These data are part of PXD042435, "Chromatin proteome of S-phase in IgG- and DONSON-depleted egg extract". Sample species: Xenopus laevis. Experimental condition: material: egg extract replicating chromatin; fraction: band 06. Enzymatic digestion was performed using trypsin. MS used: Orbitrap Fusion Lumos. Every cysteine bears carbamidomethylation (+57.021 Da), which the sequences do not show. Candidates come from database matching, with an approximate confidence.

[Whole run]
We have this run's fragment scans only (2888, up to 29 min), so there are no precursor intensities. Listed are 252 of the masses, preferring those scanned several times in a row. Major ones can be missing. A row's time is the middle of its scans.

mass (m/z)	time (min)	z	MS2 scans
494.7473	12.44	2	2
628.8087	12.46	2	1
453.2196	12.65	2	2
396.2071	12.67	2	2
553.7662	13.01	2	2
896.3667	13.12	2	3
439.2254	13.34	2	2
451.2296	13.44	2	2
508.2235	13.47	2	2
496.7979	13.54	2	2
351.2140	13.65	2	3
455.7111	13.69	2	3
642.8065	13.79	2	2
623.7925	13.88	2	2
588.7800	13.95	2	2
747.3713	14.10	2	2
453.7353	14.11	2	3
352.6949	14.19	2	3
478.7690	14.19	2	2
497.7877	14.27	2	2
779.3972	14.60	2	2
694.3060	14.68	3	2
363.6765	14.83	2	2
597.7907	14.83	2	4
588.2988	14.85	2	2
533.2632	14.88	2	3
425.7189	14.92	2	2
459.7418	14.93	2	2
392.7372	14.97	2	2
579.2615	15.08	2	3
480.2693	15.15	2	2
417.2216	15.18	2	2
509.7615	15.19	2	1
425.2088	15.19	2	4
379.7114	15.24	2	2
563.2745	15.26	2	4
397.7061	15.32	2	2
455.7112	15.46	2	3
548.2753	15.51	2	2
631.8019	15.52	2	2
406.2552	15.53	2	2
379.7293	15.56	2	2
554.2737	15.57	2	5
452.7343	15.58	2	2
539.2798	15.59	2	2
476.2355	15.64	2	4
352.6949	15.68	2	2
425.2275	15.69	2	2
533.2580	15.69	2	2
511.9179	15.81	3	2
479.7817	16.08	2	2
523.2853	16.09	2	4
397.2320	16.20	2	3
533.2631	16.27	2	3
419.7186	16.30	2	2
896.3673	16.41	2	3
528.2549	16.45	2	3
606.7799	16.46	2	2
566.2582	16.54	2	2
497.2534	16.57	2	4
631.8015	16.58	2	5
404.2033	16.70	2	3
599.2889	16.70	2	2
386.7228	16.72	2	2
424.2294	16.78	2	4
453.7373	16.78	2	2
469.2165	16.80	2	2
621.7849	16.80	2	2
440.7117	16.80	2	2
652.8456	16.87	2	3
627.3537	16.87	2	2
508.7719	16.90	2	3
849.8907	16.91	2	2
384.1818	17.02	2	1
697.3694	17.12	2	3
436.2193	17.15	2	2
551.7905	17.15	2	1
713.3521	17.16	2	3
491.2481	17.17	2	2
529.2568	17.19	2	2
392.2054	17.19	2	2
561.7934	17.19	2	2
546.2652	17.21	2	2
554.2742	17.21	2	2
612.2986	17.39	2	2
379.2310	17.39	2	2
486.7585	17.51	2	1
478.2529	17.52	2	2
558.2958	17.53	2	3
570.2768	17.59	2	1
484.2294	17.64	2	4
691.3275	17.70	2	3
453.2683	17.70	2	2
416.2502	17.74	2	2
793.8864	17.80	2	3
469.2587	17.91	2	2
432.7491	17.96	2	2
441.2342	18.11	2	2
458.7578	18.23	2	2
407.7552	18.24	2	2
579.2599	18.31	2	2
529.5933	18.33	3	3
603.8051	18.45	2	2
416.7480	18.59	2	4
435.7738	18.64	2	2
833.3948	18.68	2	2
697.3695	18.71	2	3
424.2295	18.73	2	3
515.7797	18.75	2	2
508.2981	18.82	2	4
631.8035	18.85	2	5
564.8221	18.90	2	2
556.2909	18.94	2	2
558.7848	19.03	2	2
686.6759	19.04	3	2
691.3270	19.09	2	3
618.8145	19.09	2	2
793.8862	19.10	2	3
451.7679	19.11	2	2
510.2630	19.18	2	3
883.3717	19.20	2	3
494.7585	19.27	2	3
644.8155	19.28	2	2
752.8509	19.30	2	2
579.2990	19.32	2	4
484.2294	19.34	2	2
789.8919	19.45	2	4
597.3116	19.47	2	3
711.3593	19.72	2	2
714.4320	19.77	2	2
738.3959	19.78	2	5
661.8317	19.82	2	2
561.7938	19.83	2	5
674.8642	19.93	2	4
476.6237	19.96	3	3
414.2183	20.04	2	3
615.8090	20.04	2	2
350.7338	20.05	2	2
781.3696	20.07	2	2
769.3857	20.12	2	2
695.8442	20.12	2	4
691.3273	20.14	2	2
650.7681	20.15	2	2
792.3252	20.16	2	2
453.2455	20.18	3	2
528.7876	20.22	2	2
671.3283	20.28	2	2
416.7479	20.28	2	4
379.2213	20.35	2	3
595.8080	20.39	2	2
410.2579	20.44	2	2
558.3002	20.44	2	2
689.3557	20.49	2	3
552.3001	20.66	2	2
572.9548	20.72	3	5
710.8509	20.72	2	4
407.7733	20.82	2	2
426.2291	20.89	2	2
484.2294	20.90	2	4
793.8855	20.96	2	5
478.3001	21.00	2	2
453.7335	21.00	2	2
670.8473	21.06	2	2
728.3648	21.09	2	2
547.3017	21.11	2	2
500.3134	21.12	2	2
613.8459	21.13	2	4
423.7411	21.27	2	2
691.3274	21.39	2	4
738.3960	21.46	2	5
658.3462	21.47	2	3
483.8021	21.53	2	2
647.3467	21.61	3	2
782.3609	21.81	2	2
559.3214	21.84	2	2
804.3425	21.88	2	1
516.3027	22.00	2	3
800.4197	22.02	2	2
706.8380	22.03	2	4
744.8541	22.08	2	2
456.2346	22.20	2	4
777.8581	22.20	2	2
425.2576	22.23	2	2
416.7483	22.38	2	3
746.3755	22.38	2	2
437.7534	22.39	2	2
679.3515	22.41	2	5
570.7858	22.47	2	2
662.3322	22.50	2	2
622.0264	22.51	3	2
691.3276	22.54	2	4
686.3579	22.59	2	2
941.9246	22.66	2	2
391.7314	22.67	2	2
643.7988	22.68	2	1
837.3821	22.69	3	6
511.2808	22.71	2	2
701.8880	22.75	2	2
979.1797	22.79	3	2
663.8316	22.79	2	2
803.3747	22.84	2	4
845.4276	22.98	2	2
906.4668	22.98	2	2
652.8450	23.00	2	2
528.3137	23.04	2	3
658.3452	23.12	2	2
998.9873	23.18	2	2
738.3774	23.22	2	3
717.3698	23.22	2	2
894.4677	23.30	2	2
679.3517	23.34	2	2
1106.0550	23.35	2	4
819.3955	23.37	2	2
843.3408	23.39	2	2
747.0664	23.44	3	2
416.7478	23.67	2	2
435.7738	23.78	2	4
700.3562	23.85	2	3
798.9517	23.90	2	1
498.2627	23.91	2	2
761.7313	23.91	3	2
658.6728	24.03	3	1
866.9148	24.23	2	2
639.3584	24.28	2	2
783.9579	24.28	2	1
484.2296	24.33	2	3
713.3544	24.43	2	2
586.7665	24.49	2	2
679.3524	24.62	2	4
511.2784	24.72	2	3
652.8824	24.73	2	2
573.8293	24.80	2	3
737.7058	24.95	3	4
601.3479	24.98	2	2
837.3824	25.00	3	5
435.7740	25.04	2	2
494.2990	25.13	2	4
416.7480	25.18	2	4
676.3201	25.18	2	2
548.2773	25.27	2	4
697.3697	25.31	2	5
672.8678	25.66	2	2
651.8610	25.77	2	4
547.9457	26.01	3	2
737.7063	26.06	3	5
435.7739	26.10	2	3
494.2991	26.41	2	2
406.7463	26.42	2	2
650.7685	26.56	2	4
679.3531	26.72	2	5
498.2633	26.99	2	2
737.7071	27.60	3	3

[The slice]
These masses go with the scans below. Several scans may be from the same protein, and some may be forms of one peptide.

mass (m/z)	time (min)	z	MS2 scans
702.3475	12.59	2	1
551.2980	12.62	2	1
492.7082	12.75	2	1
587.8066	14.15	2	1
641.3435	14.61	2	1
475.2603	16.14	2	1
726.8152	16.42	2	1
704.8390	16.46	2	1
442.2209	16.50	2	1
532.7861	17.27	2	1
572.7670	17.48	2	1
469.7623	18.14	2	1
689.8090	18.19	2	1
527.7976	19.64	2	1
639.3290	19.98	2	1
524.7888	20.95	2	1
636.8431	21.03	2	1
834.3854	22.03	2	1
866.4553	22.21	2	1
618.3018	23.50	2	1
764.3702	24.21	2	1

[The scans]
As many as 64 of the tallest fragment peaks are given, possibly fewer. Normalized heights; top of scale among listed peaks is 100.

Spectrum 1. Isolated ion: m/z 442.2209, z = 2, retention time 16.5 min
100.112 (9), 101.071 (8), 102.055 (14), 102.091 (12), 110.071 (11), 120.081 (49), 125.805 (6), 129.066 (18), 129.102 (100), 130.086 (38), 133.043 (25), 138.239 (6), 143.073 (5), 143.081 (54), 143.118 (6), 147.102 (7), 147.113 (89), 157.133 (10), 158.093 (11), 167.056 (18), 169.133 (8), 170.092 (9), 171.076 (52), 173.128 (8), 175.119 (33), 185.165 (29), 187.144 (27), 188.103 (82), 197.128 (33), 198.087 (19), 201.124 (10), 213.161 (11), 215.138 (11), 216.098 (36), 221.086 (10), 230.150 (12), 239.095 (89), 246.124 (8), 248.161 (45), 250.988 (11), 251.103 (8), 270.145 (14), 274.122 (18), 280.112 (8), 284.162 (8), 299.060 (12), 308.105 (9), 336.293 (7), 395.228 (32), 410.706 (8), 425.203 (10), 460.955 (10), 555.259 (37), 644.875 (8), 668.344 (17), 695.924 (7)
Candidate: NTLCFTK, probability 0.90
From: Anillin (XELAEV_18022865mg, A0A974HNK3)
Peak labels: 147.113 = y1 | 248.161 = y2 | 395.228 = y3 | 555.259 = y4 | 668.344 = y5 | 216.098 = b2 | 129.102 = y1-H2O | 130.086 = y1-NH3 | 230.150 = y2-H2O | 198.087 = b2-H2O | 188.103 = a2 | 120.081 = Imm-F | 133.043 = Imm-C(cam)

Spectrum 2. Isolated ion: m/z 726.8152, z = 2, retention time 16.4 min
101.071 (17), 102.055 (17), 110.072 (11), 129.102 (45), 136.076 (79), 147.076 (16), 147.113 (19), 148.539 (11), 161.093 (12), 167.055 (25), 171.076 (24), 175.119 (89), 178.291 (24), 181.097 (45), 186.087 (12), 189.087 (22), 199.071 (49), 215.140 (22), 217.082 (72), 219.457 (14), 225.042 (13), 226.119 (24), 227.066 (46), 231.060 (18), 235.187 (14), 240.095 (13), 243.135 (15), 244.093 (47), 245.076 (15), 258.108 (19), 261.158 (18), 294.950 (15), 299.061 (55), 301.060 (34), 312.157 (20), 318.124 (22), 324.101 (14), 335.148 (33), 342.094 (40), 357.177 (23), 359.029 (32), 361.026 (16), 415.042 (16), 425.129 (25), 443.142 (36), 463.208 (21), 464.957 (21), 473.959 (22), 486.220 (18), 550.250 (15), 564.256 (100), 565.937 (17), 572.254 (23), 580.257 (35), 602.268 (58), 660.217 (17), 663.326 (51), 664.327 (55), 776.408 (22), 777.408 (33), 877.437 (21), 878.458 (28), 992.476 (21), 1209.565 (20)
Candidate: EDDTDTLVTQCR, probability 0.99
From: Anillin (XELAEV_18022865mg, A0A974HNK3)
Peak labels: 175.119 = y1 | 335.148 = y2 | 463.208 = y3 | 564.256 = y4 | 663.326 = y5 | 776.408 = y6 | 992.476 = y8 | 245.076 = b2 | 318.124 = y2-NH3 | 227.066 = b2-H2O | 342.094 = b3-H2O | 443.142 = b4-H2O | 102.055 = a1 | 217.082 = a2 | 101.071 = Imm-Q

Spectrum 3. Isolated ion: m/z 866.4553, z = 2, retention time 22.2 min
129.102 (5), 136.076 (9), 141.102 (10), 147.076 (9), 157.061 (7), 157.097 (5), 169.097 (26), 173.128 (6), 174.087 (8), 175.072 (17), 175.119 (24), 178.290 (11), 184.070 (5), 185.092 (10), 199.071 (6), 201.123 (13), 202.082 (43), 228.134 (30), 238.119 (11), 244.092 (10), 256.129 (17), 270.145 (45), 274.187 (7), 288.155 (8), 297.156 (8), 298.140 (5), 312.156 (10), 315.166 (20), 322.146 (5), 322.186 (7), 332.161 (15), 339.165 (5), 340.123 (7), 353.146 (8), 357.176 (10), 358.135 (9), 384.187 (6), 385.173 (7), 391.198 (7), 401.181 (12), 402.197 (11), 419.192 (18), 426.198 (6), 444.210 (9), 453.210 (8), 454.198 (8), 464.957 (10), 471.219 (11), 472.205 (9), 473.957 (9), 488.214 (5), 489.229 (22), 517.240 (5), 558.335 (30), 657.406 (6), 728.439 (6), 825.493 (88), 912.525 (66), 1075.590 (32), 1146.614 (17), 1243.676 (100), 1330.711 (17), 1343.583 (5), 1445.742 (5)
Candidate: SSLNSPAYSPAVGNIVR, probability 0.99
From: Anillin (XELAEV_18022865mg, A0A974HNK3)
Peak labels: 175.119 = y1 | 274.187 = y2 | 558.335 = y5 | 657.406 = y6 | 728.439 = y7 | 825.493 = y8 | 912.525 = y9 | 1075.590 = y10 | 1243.676 = y12 | 1330.711 = y13 | 175.072 = b2 | 288.155 = b3 | 402.197 = b4 | 489.229 = b5 | 157.061 = b2-H2O | 270.145 = b3-H2O | 384.187 = b4-H2O | 385.173 = b4-NH3 | 471.219 = b5-H2O | 472.205 = b5-NH3 | 147.076 = a2 | 129.102 = int. VG-CO | 141.102 = int. PA-CO | 157.097 = int. VG | 169.097 = int. PA | 173.128 = int. SL-CO | 174.087 = int. NS-CO | 184.070 = int. NS-H2O | 185.092 = int. SP | 201.123 = int. SL | 202.082 = int. NS | 228.134 = int. LN | 238.119 = int. SPA-H2O | 256.129 = int. SPA | 297.156 = int. SLN-H2O | 315.166 = int. SLN | 332.161 = int. PAY | 419.192 = int. SPAY | 136.076 = Imm-Y

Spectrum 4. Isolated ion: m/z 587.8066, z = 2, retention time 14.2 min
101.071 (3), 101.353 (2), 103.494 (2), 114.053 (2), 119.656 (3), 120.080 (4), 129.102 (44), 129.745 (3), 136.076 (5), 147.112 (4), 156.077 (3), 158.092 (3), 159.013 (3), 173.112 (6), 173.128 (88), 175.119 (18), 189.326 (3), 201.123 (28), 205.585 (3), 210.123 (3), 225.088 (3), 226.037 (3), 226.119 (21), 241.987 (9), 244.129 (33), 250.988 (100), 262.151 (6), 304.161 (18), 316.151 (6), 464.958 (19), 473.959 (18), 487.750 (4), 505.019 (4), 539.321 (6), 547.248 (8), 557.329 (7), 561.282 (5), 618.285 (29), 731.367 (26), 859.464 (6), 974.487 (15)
Candidate: SIDKLANEER, probability 0.99
From: Nuclear pore complex protein Nup133 (XELAEV_18018579mg, A0A974DD84)
Peak labels: 175.119 = y1 | 304.161 = y2 | 547.248 = y4 | 618.285 = y5 | 731.367 = y6 | 859.464 = y7 | 974.487 = y8 | 487.750 = y8^2 | 201.123 = b2 | 316.151 = b3 | 557.329 = b5 | 158.092 = y1-NH3 | 539.321 = b5-H2O | 173.128 = a2 | 244.129 = int. DK

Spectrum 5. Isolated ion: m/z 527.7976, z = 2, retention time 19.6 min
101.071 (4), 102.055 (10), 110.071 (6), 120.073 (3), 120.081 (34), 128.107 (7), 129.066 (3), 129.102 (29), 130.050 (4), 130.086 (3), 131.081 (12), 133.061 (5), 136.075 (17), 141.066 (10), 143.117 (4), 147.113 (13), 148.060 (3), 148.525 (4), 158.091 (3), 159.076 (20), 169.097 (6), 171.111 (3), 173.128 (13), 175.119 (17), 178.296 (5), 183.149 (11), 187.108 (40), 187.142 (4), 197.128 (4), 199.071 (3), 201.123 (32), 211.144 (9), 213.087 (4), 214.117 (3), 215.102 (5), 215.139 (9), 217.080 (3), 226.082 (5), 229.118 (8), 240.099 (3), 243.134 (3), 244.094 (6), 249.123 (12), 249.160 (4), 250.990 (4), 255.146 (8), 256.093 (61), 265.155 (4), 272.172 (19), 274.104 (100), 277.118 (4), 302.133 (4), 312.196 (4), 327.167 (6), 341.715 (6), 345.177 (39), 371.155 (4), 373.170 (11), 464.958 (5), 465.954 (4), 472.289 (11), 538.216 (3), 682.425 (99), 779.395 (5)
Candidate: ASDVPLTVPR, probability 0.99
From: Targeting protein for Xklp2-A (tpx2-a, Q6NUF4)
Peak labels: 175.119 = y1 | 272.172 = y2 | 472.289 = y4 | 682.425 = y6 | 341.715 = y6^2 | 159.076 = b2 | 274.104 = b3 | 373.170 = b4 | 158.091 = y1-NH3 | 255.146 = y2-NH3 | 141.066 = b2-H2O | 256.093 = b3-H2O | 131.081 = a2 | 345.177 = a4 | 173.128 = int. TV-CO | 183.149 = int. PL-CO | 187.108 = int. DV-CO | 187.142 = int. LT-CO | 197.128 = int. VP | 201.123 = int. TV | 211.144 = int. PL | 215.102 = int. DV | 215.139 = int. LT | 302.133 = int. SDV

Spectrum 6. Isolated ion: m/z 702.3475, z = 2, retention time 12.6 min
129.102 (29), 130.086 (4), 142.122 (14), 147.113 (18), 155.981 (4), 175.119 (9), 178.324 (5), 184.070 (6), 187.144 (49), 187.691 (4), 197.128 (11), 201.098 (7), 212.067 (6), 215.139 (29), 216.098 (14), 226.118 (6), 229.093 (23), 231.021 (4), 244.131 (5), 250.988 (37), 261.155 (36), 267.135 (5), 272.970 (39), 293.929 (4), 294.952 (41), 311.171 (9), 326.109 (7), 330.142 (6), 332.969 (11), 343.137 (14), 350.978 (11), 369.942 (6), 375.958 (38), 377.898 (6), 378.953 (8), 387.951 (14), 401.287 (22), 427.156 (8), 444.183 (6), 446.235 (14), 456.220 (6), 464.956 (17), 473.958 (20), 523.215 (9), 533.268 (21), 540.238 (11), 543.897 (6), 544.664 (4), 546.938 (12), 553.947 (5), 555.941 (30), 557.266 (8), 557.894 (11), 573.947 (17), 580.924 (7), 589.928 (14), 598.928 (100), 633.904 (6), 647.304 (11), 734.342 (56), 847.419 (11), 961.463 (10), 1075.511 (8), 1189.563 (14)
Candidate: ITNNNLSNSGQNK, probability 0.99
From: SMC5-SMC6 complex localization factor protein 2-like (slf2.L, A0A1L8FJB7)
Peak labels: 147.113 = y1 | 261.155 = y2 | 446.235 = y4 | 533.268 = y5 | 647.304 = y6 | 734.342 = y7 | 847.419 = y8 | 961.463 = y9 | 1075.511 = y10 | 1189.563 = y11 | 215.139 = b2 | 557.266 = b5 | 129.102 = y1-H2O | 130.086 = y1-NH3 | 244.131 = y2-NH3 | 197.128 = b2-H2O | 311.171 = b3-H2O | 540.238 = b5-NH3 | 187.144 = a2 | 330.142 = int. TNN | 343.137 = int. NNN | 444.183 = int. TNNN | 456.220 = int. NNNL

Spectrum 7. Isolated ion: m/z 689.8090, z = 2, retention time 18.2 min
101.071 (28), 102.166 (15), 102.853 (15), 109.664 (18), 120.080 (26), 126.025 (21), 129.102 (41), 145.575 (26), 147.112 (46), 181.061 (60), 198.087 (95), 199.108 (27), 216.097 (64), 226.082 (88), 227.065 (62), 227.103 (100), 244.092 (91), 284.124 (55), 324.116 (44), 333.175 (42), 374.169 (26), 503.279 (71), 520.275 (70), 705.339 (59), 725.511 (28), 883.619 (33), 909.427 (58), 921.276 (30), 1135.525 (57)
Candidate: QDPEGFSDGLGEK, probability 0.99
From: Anillin (XELAEV_18022865mg, A0A974HNK3)
Peak labels: 147.112 = y1 | 333.175 = y3 | 503.279 = y5 | 705.339 = y7 | 909.427 = y9 | 1135.525 = y11 | 244.092 = b2 | 129.102 = y1-H2O | 226.082 = b2-H2O | 227.065 = b2-NH3 | 324.116 = b3-NH3 | 101.071 = a1 | 216.097 = a2 | 199.108 = int. PE-CO | 227.103 = int. PE | 284.124 = int. PEG | 120.080 = Imm-F

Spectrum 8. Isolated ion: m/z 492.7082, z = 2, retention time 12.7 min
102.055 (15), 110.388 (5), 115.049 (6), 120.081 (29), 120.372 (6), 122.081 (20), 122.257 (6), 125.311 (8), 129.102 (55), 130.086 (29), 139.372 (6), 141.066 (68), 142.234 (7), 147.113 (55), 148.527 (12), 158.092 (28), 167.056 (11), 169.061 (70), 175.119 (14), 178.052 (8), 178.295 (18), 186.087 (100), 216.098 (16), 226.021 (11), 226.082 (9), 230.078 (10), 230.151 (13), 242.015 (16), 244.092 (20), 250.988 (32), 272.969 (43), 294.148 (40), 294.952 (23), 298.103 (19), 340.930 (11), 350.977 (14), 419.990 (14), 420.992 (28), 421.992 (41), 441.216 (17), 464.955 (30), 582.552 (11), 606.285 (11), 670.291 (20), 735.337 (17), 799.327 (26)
Candidate: ANENDFM(ox)K, probability 0.99
From: Nuclear pore complex protein Nup133 (XELAEV_18018579mg, A0A974DD84)
Peak labels: 147.113 = y1 | 294.148 = y2 | 441.216 = y3 | 670.291 = y5 | 799.327 = y6 | 186.087 = b2 | 129.102 = y1-H2O | 130.086 = y1-NH3 | 230.151 = y2-CH4SO | 606.285 = y5-CH4SO | 169.061 = b2-NH3 | 298.103 = b3-NH3 | 158.092 = a2 | 216.098 = int. NE-CO | 226.082 = int. NE-H2O | 230.078 = int. ND | 244.092 = int. NE | 102.055 = Imm-E | 120.081 = Imm-F

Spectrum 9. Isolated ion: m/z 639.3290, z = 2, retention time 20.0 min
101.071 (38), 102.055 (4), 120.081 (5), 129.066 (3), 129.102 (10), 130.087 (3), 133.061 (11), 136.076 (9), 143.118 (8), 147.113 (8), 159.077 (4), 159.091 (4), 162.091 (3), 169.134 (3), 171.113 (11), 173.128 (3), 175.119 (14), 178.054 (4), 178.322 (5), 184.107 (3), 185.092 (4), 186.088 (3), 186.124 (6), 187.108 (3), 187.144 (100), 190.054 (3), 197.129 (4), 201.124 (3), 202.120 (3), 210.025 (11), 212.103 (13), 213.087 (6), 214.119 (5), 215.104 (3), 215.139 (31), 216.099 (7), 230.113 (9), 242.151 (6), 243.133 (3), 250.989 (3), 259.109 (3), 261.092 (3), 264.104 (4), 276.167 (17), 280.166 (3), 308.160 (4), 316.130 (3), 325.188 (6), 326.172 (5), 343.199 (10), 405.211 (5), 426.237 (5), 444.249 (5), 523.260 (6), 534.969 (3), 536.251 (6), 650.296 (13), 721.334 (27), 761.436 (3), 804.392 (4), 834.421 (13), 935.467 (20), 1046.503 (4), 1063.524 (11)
Candidate: TLQTLANMETR, probability 0.99
From: Nuclear pore complex protein Nup133 (XELAEV_18018579mg, A0A974DD84)
Peak labels: 175.119 = y1 | 276.167 = y2 | 405.211 = y3 | 536.251 = y4 | 650.296 = y5 | 721.334 = y6 | 834.421 = y7 | 935.467 = y8 | 1063.524 = y9 | 215.139 = b2 | 343.199 = b3 | 444.249 = b4 | 1046.503 = y9-NH3 | 523.260 = y9-H2O^2 | 197.129 = b2-H2O | 325.188 = b3-H2O | 326.172 = b3-NH3 | 426.237 = b4-H2O | 187.144 = a2 | 186.088 = int. AN | 202.120 = int. QT-CO | 212.103 = int. QT-H2O | 230.113 = int. QT | 242.151 = int. LQ | 261.092 = int. ME | 101.071 = Imm-Q | 102.055 = Imm-E

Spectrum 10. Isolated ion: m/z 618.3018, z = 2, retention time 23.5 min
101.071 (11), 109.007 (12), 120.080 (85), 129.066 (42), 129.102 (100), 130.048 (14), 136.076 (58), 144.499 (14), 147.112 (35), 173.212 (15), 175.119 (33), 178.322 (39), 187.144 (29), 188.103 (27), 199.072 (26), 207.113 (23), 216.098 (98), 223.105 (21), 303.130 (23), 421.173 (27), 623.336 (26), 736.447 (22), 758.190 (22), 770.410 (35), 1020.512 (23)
Candidate: TNSYFEFSLK, probability 0.99
From: Nuclear pore complex protein Nup133 (XELAEV_18018579mg, A0A974DD84)
Peak labels: 147.112 = y1 | 623.336 = y5 | 770.410 = y6 | 1020.512 = y8 | 216.098 = b2 | 303.130 = b3 | 129.102 = y1-H2O | 199.072 = b2-NH3 | 188.103 = a2 | 120.080 = Imm-F | 136.076 = Imm-Y

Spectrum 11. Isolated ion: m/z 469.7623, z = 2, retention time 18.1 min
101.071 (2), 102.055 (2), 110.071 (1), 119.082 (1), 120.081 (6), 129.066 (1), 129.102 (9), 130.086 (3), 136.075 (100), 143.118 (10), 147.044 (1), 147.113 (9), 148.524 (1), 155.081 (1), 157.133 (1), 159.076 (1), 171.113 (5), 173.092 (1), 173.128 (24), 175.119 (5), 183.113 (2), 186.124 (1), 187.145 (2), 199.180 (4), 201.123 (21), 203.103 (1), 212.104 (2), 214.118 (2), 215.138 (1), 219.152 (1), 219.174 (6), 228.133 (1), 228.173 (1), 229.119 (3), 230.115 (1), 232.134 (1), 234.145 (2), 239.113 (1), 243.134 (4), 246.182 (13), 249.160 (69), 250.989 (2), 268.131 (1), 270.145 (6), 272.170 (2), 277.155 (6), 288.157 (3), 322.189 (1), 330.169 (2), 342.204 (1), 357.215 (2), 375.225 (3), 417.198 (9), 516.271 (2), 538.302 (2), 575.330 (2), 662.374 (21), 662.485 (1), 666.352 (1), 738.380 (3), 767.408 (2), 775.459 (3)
Candidate: YISSLEVK, probability 0.99
From: Anillin (XELAEV_18022865mg, A0A974HNK3)
Peak labels: 147.113 = y1 | 246.182 = y2 | 375.225 = y3 | 662.374 = y6 | 775.459 = y7 | 277.155 = b2 | 129.102 = y1-H2O | 130.086 = y1-NH3 | 357.215 = y3-H2O | 249.160 = a2 | 173.128 = int. IS-CO | 183.113 = int. IS-H2O | 201.123 = int. IS | 215.138 = int. LE-CO | 229.119 = int. EV | 243.134 = int. LE | 270.145 = int. ISS-H2O | 288.157 = int. ISS | 342.204 = int. LEV | 417.198 = int. SSLE | 102.055 = Imm-E | 136.075 = Imm-Y

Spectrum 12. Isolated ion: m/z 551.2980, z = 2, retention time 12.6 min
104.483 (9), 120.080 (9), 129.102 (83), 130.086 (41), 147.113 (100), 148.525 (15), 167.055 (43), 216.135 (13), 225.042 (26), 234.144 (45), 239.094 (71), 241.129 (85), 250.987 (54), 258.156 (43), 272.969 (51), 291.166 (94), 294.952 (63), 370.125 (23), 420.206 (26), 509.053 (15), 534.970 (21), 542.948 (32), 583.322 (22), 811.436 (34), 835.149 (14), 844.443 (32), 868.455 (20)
Candidate: TRPVEVEGSK, probability 0.99
From: Cortactin L homeolog (cttn.L, Q6GNQ0)
Peak labels: 147.113 = y1 | 234.144 = y2 | 291.166 = y3 | 420.206 = y4 | 844.443 = y8 | 258.156 = b2 | 583.322 = b5 | 811.436 = b7 | 868.455 = b8 | 129.102 = y1-H2O | 130.086 = y1-NH3 | 216.135 = y2-H2O | 241.129 = b2-NH3

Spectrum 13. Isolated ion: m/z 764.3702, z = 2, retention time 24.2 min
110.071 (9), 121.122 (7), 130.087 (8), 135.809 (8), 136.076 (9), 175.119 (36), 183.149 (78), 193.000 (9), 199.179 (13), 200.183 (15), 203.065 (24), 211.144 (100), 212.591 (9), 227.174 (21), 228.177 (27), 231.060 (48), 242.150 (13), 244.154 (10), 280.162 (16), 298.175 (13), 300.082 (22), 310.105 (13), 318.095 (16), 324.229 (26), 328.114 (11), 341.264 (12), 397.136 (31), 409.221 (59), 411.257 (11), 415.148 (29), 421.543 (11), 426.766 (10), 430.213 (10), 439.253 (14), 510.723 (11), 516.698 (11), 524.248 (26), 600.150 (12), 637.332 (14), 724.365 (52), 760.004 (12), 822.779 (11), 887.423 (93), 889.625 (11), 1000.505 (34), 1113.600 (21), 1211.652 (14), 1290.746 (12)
Candidate: DDSPLLYSIDAYR, probability 0.99
From: Anillin (XELAEV_18022865mg, A0A974HNK3)
Peak labels: 175.119 = y1 | 409.221 = y3 | 524.248 = y4 | 637.332 = y5 | 724.365 = y6 | 887.423 = y7 | 1000.505 = y8 | 1113.600 = y9 | 231.060 = b2 | 318.095 = b3 | 415.148 = b4 | 300.082 = b3-H2O | 397.136 = b4-H2O | 203.065 = a2 | 183.149 = int. PL-CO | 199.179 = int. LL-CO | 211.144 = int. PL | 227.174 = int. LL | 298.175 = int. SPL | 324.229 = int. PLL | 136.076 = Imm-Y

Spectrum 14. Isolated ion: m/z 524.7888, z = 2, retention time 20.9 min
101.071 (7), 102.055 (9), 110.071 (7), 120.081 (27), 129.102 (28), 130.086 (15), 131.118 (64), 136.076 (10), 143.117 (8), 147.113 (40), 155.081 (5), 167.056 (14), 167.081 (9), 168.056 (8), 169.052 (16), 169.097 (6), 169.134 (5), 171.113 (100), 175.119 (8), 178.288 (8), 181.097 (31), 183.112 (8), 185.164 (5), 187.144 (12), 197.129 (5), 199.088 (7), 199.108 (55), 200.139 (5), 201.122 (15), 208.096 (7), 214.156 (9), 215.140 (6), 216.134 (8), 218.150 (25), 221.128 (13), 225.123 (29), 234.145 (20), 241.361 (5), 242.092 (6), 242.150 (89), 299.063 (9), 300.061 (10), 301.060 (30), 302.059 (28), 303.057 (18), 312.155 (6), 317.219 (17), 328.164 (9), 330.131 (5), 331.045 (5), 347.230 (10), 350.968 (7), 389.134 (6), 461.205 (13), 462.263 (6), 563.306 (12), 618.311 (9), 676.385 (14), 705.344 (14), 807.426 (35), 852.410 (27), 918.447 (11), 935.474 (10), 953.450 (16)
Candidate: IQMLTDISK, probability 0.99
From: Anillin (XELAEV_18022865mg, A0A974HNK3)
Peak labels: 147.113 = y1 | 234.145 = y2 | 347.230 = y3 | 462.263 = y4 | 563.306 = y5 | 676.385 = y6 | 807.426 = y7 | 935.474 = y8 | 242.150 = b2 | 129.102 = y1-H2O | 130.086 = y1-NH3 | 216.134 = y2-H2O | 918.447 = y8-NH3 | 225.123 = b2-NH3 | 214.156 = a2 | 461.205 = int. MLTD | 101.071 = Imm-Q

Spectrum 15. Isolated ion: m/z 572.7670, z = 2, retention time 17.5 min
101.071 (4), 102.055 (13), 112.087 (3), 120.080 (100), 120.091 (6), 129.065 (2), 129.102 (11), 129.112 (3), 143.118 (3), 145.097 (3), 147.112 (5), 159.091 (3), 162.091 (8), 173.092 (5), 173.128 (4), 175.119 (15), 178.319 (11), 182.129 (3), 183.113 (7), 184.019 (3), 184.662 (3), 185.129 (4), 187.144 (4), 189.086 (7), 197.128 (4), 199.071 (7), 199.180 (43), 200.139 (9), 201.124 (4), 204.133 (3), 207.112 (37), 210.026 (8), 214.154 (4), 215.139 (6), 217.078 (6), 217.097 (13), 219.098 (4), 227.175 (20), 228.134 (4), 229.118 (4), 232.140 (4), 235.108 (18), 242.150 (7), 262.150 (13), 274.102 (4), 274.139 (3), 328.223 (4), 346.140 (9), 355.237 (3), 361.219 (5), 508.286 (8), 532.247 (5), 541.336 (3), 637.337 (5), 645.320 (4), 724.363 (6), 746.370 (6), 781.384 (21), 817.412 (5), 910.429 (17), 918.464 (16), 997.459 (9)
Candidate: FSEGSEFVSR, probability 0.99
From: Anillin (XELAEV_18022865mg, A0A974HNK3)
Peak labels: 175.119 = y1 | 262.150 = y2 | 361.219 = y3 | 508.286 = y4 | 637.337 = y5 | 724.363 = y6 | 781.384 = y7 | 910.429 = y8 | 997.459 = y9 | 235.108 = b2 | 217.097 = b2-H2O | 346.140 = b3-H2O | 207.112 = a2 | 274.102 = int. SEG | 102.055 = Imm-E | 112.087 = Imm-R-NH3 | 120.080 = Imm-F | 129.112 = Imm-R
Probable second peptide in the scan: ILTATIENNR/2 at m/z 572.82, with 227.175 = b2 | 328.223 = b3 | 532.247 = y4 | 817.412 = y7 | 918.464 = y8

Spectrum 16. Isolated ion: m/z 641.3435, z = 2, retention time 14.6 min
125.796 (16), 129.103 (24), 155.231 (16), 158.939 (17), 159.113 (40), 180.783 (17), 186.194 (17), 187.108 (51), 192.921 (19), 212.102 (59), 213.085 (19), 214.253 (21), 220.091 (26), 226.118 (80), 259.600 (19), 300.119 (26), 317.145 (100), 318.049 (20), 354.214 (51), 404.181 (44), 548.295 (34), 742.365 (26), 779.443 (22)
Candidate: VSPQKPLQSPNS, probability 0.90
From: Anillin (XELAEV_18022865mg, A0A974HNK3)
Peak labels: 220.091 = y2 | 317.145 = y3 | 404.181 = y4 | 742.365 = y7 | 548.295 = y10^2 | 187.108 = b2 | 300.119 = y3-NH3 | 159.113 = a2 | 212.102 = int. PN | 226.118 = int. PQ | 354.214 = int. PQK

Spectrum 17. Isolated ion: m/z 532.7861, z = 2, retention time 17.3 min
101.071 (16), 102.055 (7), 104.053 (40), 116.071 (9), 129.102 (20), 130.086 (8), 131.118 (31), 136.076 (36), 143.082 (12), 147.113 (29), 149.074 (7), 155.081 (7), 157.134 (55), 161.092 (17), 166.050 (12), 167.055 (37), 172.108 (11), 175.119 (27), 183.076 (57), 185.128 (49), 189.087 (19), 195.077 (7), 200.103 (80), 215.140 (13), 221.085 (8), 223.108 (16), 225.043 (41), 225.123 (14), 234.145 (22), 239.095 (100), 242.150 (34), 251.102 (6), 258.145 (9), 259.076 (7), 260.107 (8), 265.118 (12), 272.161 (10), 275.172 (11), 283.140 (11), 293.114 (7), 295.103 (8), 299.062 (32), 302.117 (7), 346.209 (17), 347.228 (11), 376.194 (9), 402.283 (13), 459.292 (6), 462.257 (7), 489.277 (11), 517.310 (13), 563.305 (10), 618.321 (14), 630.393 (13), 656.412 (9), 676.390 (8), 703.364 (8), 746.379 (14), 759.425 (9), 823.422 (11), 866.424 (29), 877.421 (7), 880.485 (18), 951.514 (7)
Against scan 14, this peptide measures about 15.99 Da heavier. Recurring here: scan 14's b2, y1, y2, y3, y4, y5 and y6. Shifted by that mass: scan 14's y7 to 823.422.
Candidate: IQM(ox)LTDISK, probability 0.99
From: Anillin (XELAEV_18022865mg, A0A974HNK3)
Peak labels: 147.113 = y1 | 234.145 = y2 | 347.228 = y3 | 462.257 = y4 | 563.305 = y5 | 676.390 = y6 | 823.422 = y7 | 242.150 = b2 | 129.102 = y1-H2O | 130.086 = y1-NH3 | 759.425 = y7-CH4SO | 225.123 = b2-NH3 | 101.071 = Imm-Q | 104.053 = Imm-M
Probable second peptide in the scan: LASYLDKVR/2 at m/z 532.81, with 175.119 = y1 | 185.128 = b2 | 272.161 = b3 | 402.283 = y3 | 517.310 = y4 | 630.393 = y5 | 880.485 = y7

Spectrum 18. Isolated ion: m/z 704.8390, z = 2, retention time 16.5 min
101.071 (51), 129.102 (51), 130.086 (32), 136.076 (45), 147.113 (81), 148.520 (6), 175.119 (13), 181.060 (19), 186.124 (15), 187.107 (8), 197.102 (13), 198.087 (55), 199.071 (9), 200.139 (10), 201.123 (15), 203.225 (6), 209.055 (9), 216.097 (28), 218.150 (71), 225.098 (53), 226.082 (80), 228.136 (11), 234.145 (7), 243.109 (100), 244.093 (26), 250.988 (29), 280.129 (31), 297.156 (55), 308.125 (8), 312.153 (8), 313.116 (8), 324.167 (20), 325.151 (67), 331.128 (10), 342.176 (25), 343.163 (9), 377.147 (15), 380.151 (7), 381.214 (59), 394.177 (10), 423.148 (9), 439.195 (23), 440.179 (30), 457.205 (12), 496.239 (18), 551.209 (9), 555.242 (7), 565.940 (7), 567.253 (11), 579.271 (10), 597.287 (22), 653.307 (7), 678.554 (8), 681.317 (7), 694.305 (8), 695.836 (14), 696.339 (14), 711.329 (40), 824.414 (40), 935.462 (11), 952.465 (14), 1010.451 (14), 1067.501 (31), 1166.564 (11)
Candidate: QNVDQLNTDYAK, probability 0.99
From: Anillin (XELAEV_18022865mg, A0A974HNK3)
Peak labels: 147.113 = y1 | 218.150 = y2 | 381.214 = y3 | 496.239 = y4 | 597.287 = y5 | 711.329 = y6 | 824.414 = y7 | 952.465 = y8 | 1067.501 = y9 | 1166.564 = y10 | 243.109 = b2 | 342.176 = b3 | 457.205 = b4 | 129.102 = y1-H2O | 130.086 = y1-NH3 | 200.139 = y2-H2O | 201.123 = y2-NH3 | 579.271 = y5-H2O | 694.305 = y6-NH3 | 225.098 = b2-H2O | 226.082 = b2-NH3 | 324.167 = b3-H2O | 325.151 = b3-NH3 | 439.195 = b4-H2O | 440.179 = b4-NH3 | 567.253 = b5-H2O | 681.317 = b6-NH3 | 1010.451 = b9-H2O | 101.071 = a1 | 695.836 = p-H2O^2 | 198.087 = int. NT-H2O | 216.097 = int. NT | 228.136 = int. LN | 244.093 = int. DQ | 343.163 = int. VDQ | 136.076 = Imm-Y | 696.339 = p-H2O^2+i

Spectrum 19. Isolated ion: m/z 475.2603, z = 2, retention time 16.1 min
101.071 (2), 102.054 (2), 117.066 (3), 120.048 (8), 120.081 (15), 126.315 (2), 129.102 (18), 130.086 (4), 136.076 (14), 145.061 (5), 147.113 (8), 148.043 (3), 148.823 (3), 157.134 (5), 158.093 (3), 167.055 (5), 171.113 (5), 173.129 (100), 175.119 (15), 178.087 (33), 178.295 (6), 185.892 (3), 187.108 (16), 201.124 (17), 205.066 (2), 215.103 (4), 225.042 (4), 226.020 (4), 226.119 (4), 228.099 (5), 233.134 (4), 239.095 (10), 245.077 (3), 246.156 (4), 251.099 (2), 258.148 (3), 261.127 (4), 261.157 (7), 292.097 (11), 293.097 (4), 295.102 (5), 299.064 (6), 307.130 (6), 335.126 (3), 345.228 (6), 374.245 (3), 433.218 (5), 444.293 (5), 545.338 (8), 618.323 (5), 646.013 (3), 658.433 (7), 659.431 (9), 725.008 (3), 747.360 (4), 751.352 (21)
Candidate: SGM(ox)LTVVAR, probability 0.90
From: Nuclear pore complex protein Nup133 (XELAEV_18018579mg, A0A974DD84)
Peak labels: 175.119 = y1 | 246.156 = y2 | 345.228 = y3 | 444.293 = y4 | 545.338 = y5 | 658.433 = y6 | 145.061 = b2 | 292.097 = b3 | 158.093 = y1-NH3 | 228.099 = b3-CH4SO | 117.066 = a2

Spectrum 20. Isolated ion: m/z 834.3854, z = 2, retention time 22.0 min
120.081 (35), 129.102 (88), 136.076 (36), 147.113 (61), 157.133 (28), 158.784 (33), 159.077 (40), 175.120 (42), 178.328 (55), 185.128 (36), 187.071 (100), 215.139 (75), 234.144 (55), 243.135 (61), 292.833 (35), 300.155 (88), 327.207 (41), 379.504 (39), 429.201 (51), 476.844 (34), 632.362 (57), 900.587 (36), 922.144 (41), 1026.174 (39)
Candidate: DALEFSEDEPTSISK, probability 0.90
From: Chromosome alignment maintaining phosphoprotein 1 S homeolog isoform X1 (champ1.S, A0A8J0UHI7)
Peak labels: 147.113 = y1 | 234.144 = y2 | 632.362 = y6 | 187.071 = b2 | 300.155 = b3 | 429.201 = b4 | 129.102 = y1-H2O | 159.077 = a2 | 157.133 = int. AL-CO | 185.128 = int. AL | 215.139 = int. LE-CO | 243.135 = int. LE | 120.081 = Imm-F

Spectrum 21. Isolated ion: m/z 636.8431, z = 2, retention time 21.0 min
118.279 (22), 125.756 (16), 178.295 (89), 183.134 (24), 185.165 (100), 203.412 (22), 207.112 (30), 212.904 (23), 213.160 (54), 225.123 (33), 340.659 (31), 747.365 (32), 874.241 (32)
Candidate: VLEAITAAAEER, probability 0.60
From: Protein diaphanous homolog 3 (XELAEV_18013220mg, A0A974DQH9), if the peptide is right
Peak labels: 747.365 = y7 | 213.160 = b2 | 185.165 = a2

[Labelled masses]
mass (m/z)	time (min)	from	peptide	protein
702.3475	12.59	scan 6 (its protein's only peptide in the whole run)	ITNNNLSNSGQNK	slf2.L (rests on one peptide)
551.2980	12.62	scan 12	TRPVEVEGSK	cttn.L
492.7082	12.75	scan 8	ANENDFM(ox)K	Nuclear pore complex protein Nup133 (A0A974DD84)
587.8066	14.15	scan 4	SIDKLANEER	Nuclear pore complex protein Nup133 (A0A974DD84)
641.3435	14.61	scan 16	VSPQKPLQSPNS	Anillin (A0A974HNK3)
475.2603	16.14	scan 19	SGM(ox)LTVVAR	Nuclear pore complex protein Nup133 (A0A974DD84)
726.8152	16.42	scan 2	EDDTDTLVTQCR	Anillin (A0A974HNK3)
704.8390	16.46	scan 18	QNVDQLNTDYAK	Anillin (A0A974HNK3)
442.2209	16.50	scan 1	NTLCFTK	Anillin (A0A974HNK3)
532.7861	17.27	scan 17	IQM(ox)LTDISK	Anillin (A0A974HNK3)
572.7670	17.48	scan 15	FSEGSEFVSR	Anillin (A0A974HNK3)
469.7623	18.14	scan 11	YISSLEVK	Anillin (A0A974HNK3)
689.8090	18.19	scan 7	QDPEGFSDGLGEK	Anillin (A0A974HNK3)
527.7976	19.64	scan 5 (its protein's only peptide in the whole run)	ASDVPLTVPR	tpx2-a (rests on one peptide)
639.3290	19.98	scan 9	TLQTLANMETR	Nuclear pore complex protein Nup133 (A0A974DD84)
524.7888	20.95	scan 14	IQMLTDISK	Anillin (A0A974HNK3)
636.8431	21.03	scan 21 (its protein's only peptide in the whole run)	VLEAITAAAEER (uncertain)	Protein diaphanous homolog 3 (A0A974DQH9), if the peptide is right (rests on one peptide)
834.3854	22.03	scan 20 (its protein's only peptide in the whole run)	DALEFSEDEPTSISK	champ1.S (rests on one peptide)
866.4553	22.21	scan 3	SSLNSPAYSPAVGNIVR	Anillin (A0A974HNK3)
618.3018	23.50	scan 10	TNSYFEFSLK	Nuclear pore complex protein Nup133 (A0A974DD84)
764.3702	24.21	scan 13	DDSPLLYSIDAYR	Anillin (A0A974HNK3)

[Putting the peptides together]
- Scans 1, 2, 3, 7, 11, 13, 14, 15, 16, 17 and 18: 10 peptides of Anillin (XELAEV_18022865mg, A0A974HNK3). These scans cover residues 39-48, 76-84, 88-100, 210-221, 272-279, 408-420, 653-669, 800-818 and 853-864 of its 864 residues.
- Scans 4, 8, 9, 10 and 19: 5 peptides of Nuclear pore complex protein Nup133 (XELAEV_18018579mg, A0A974DD84). These scans cover residues 458-466, 806-815, 936-946, 1027-1034 and 1120-1129 of its 1140 residues.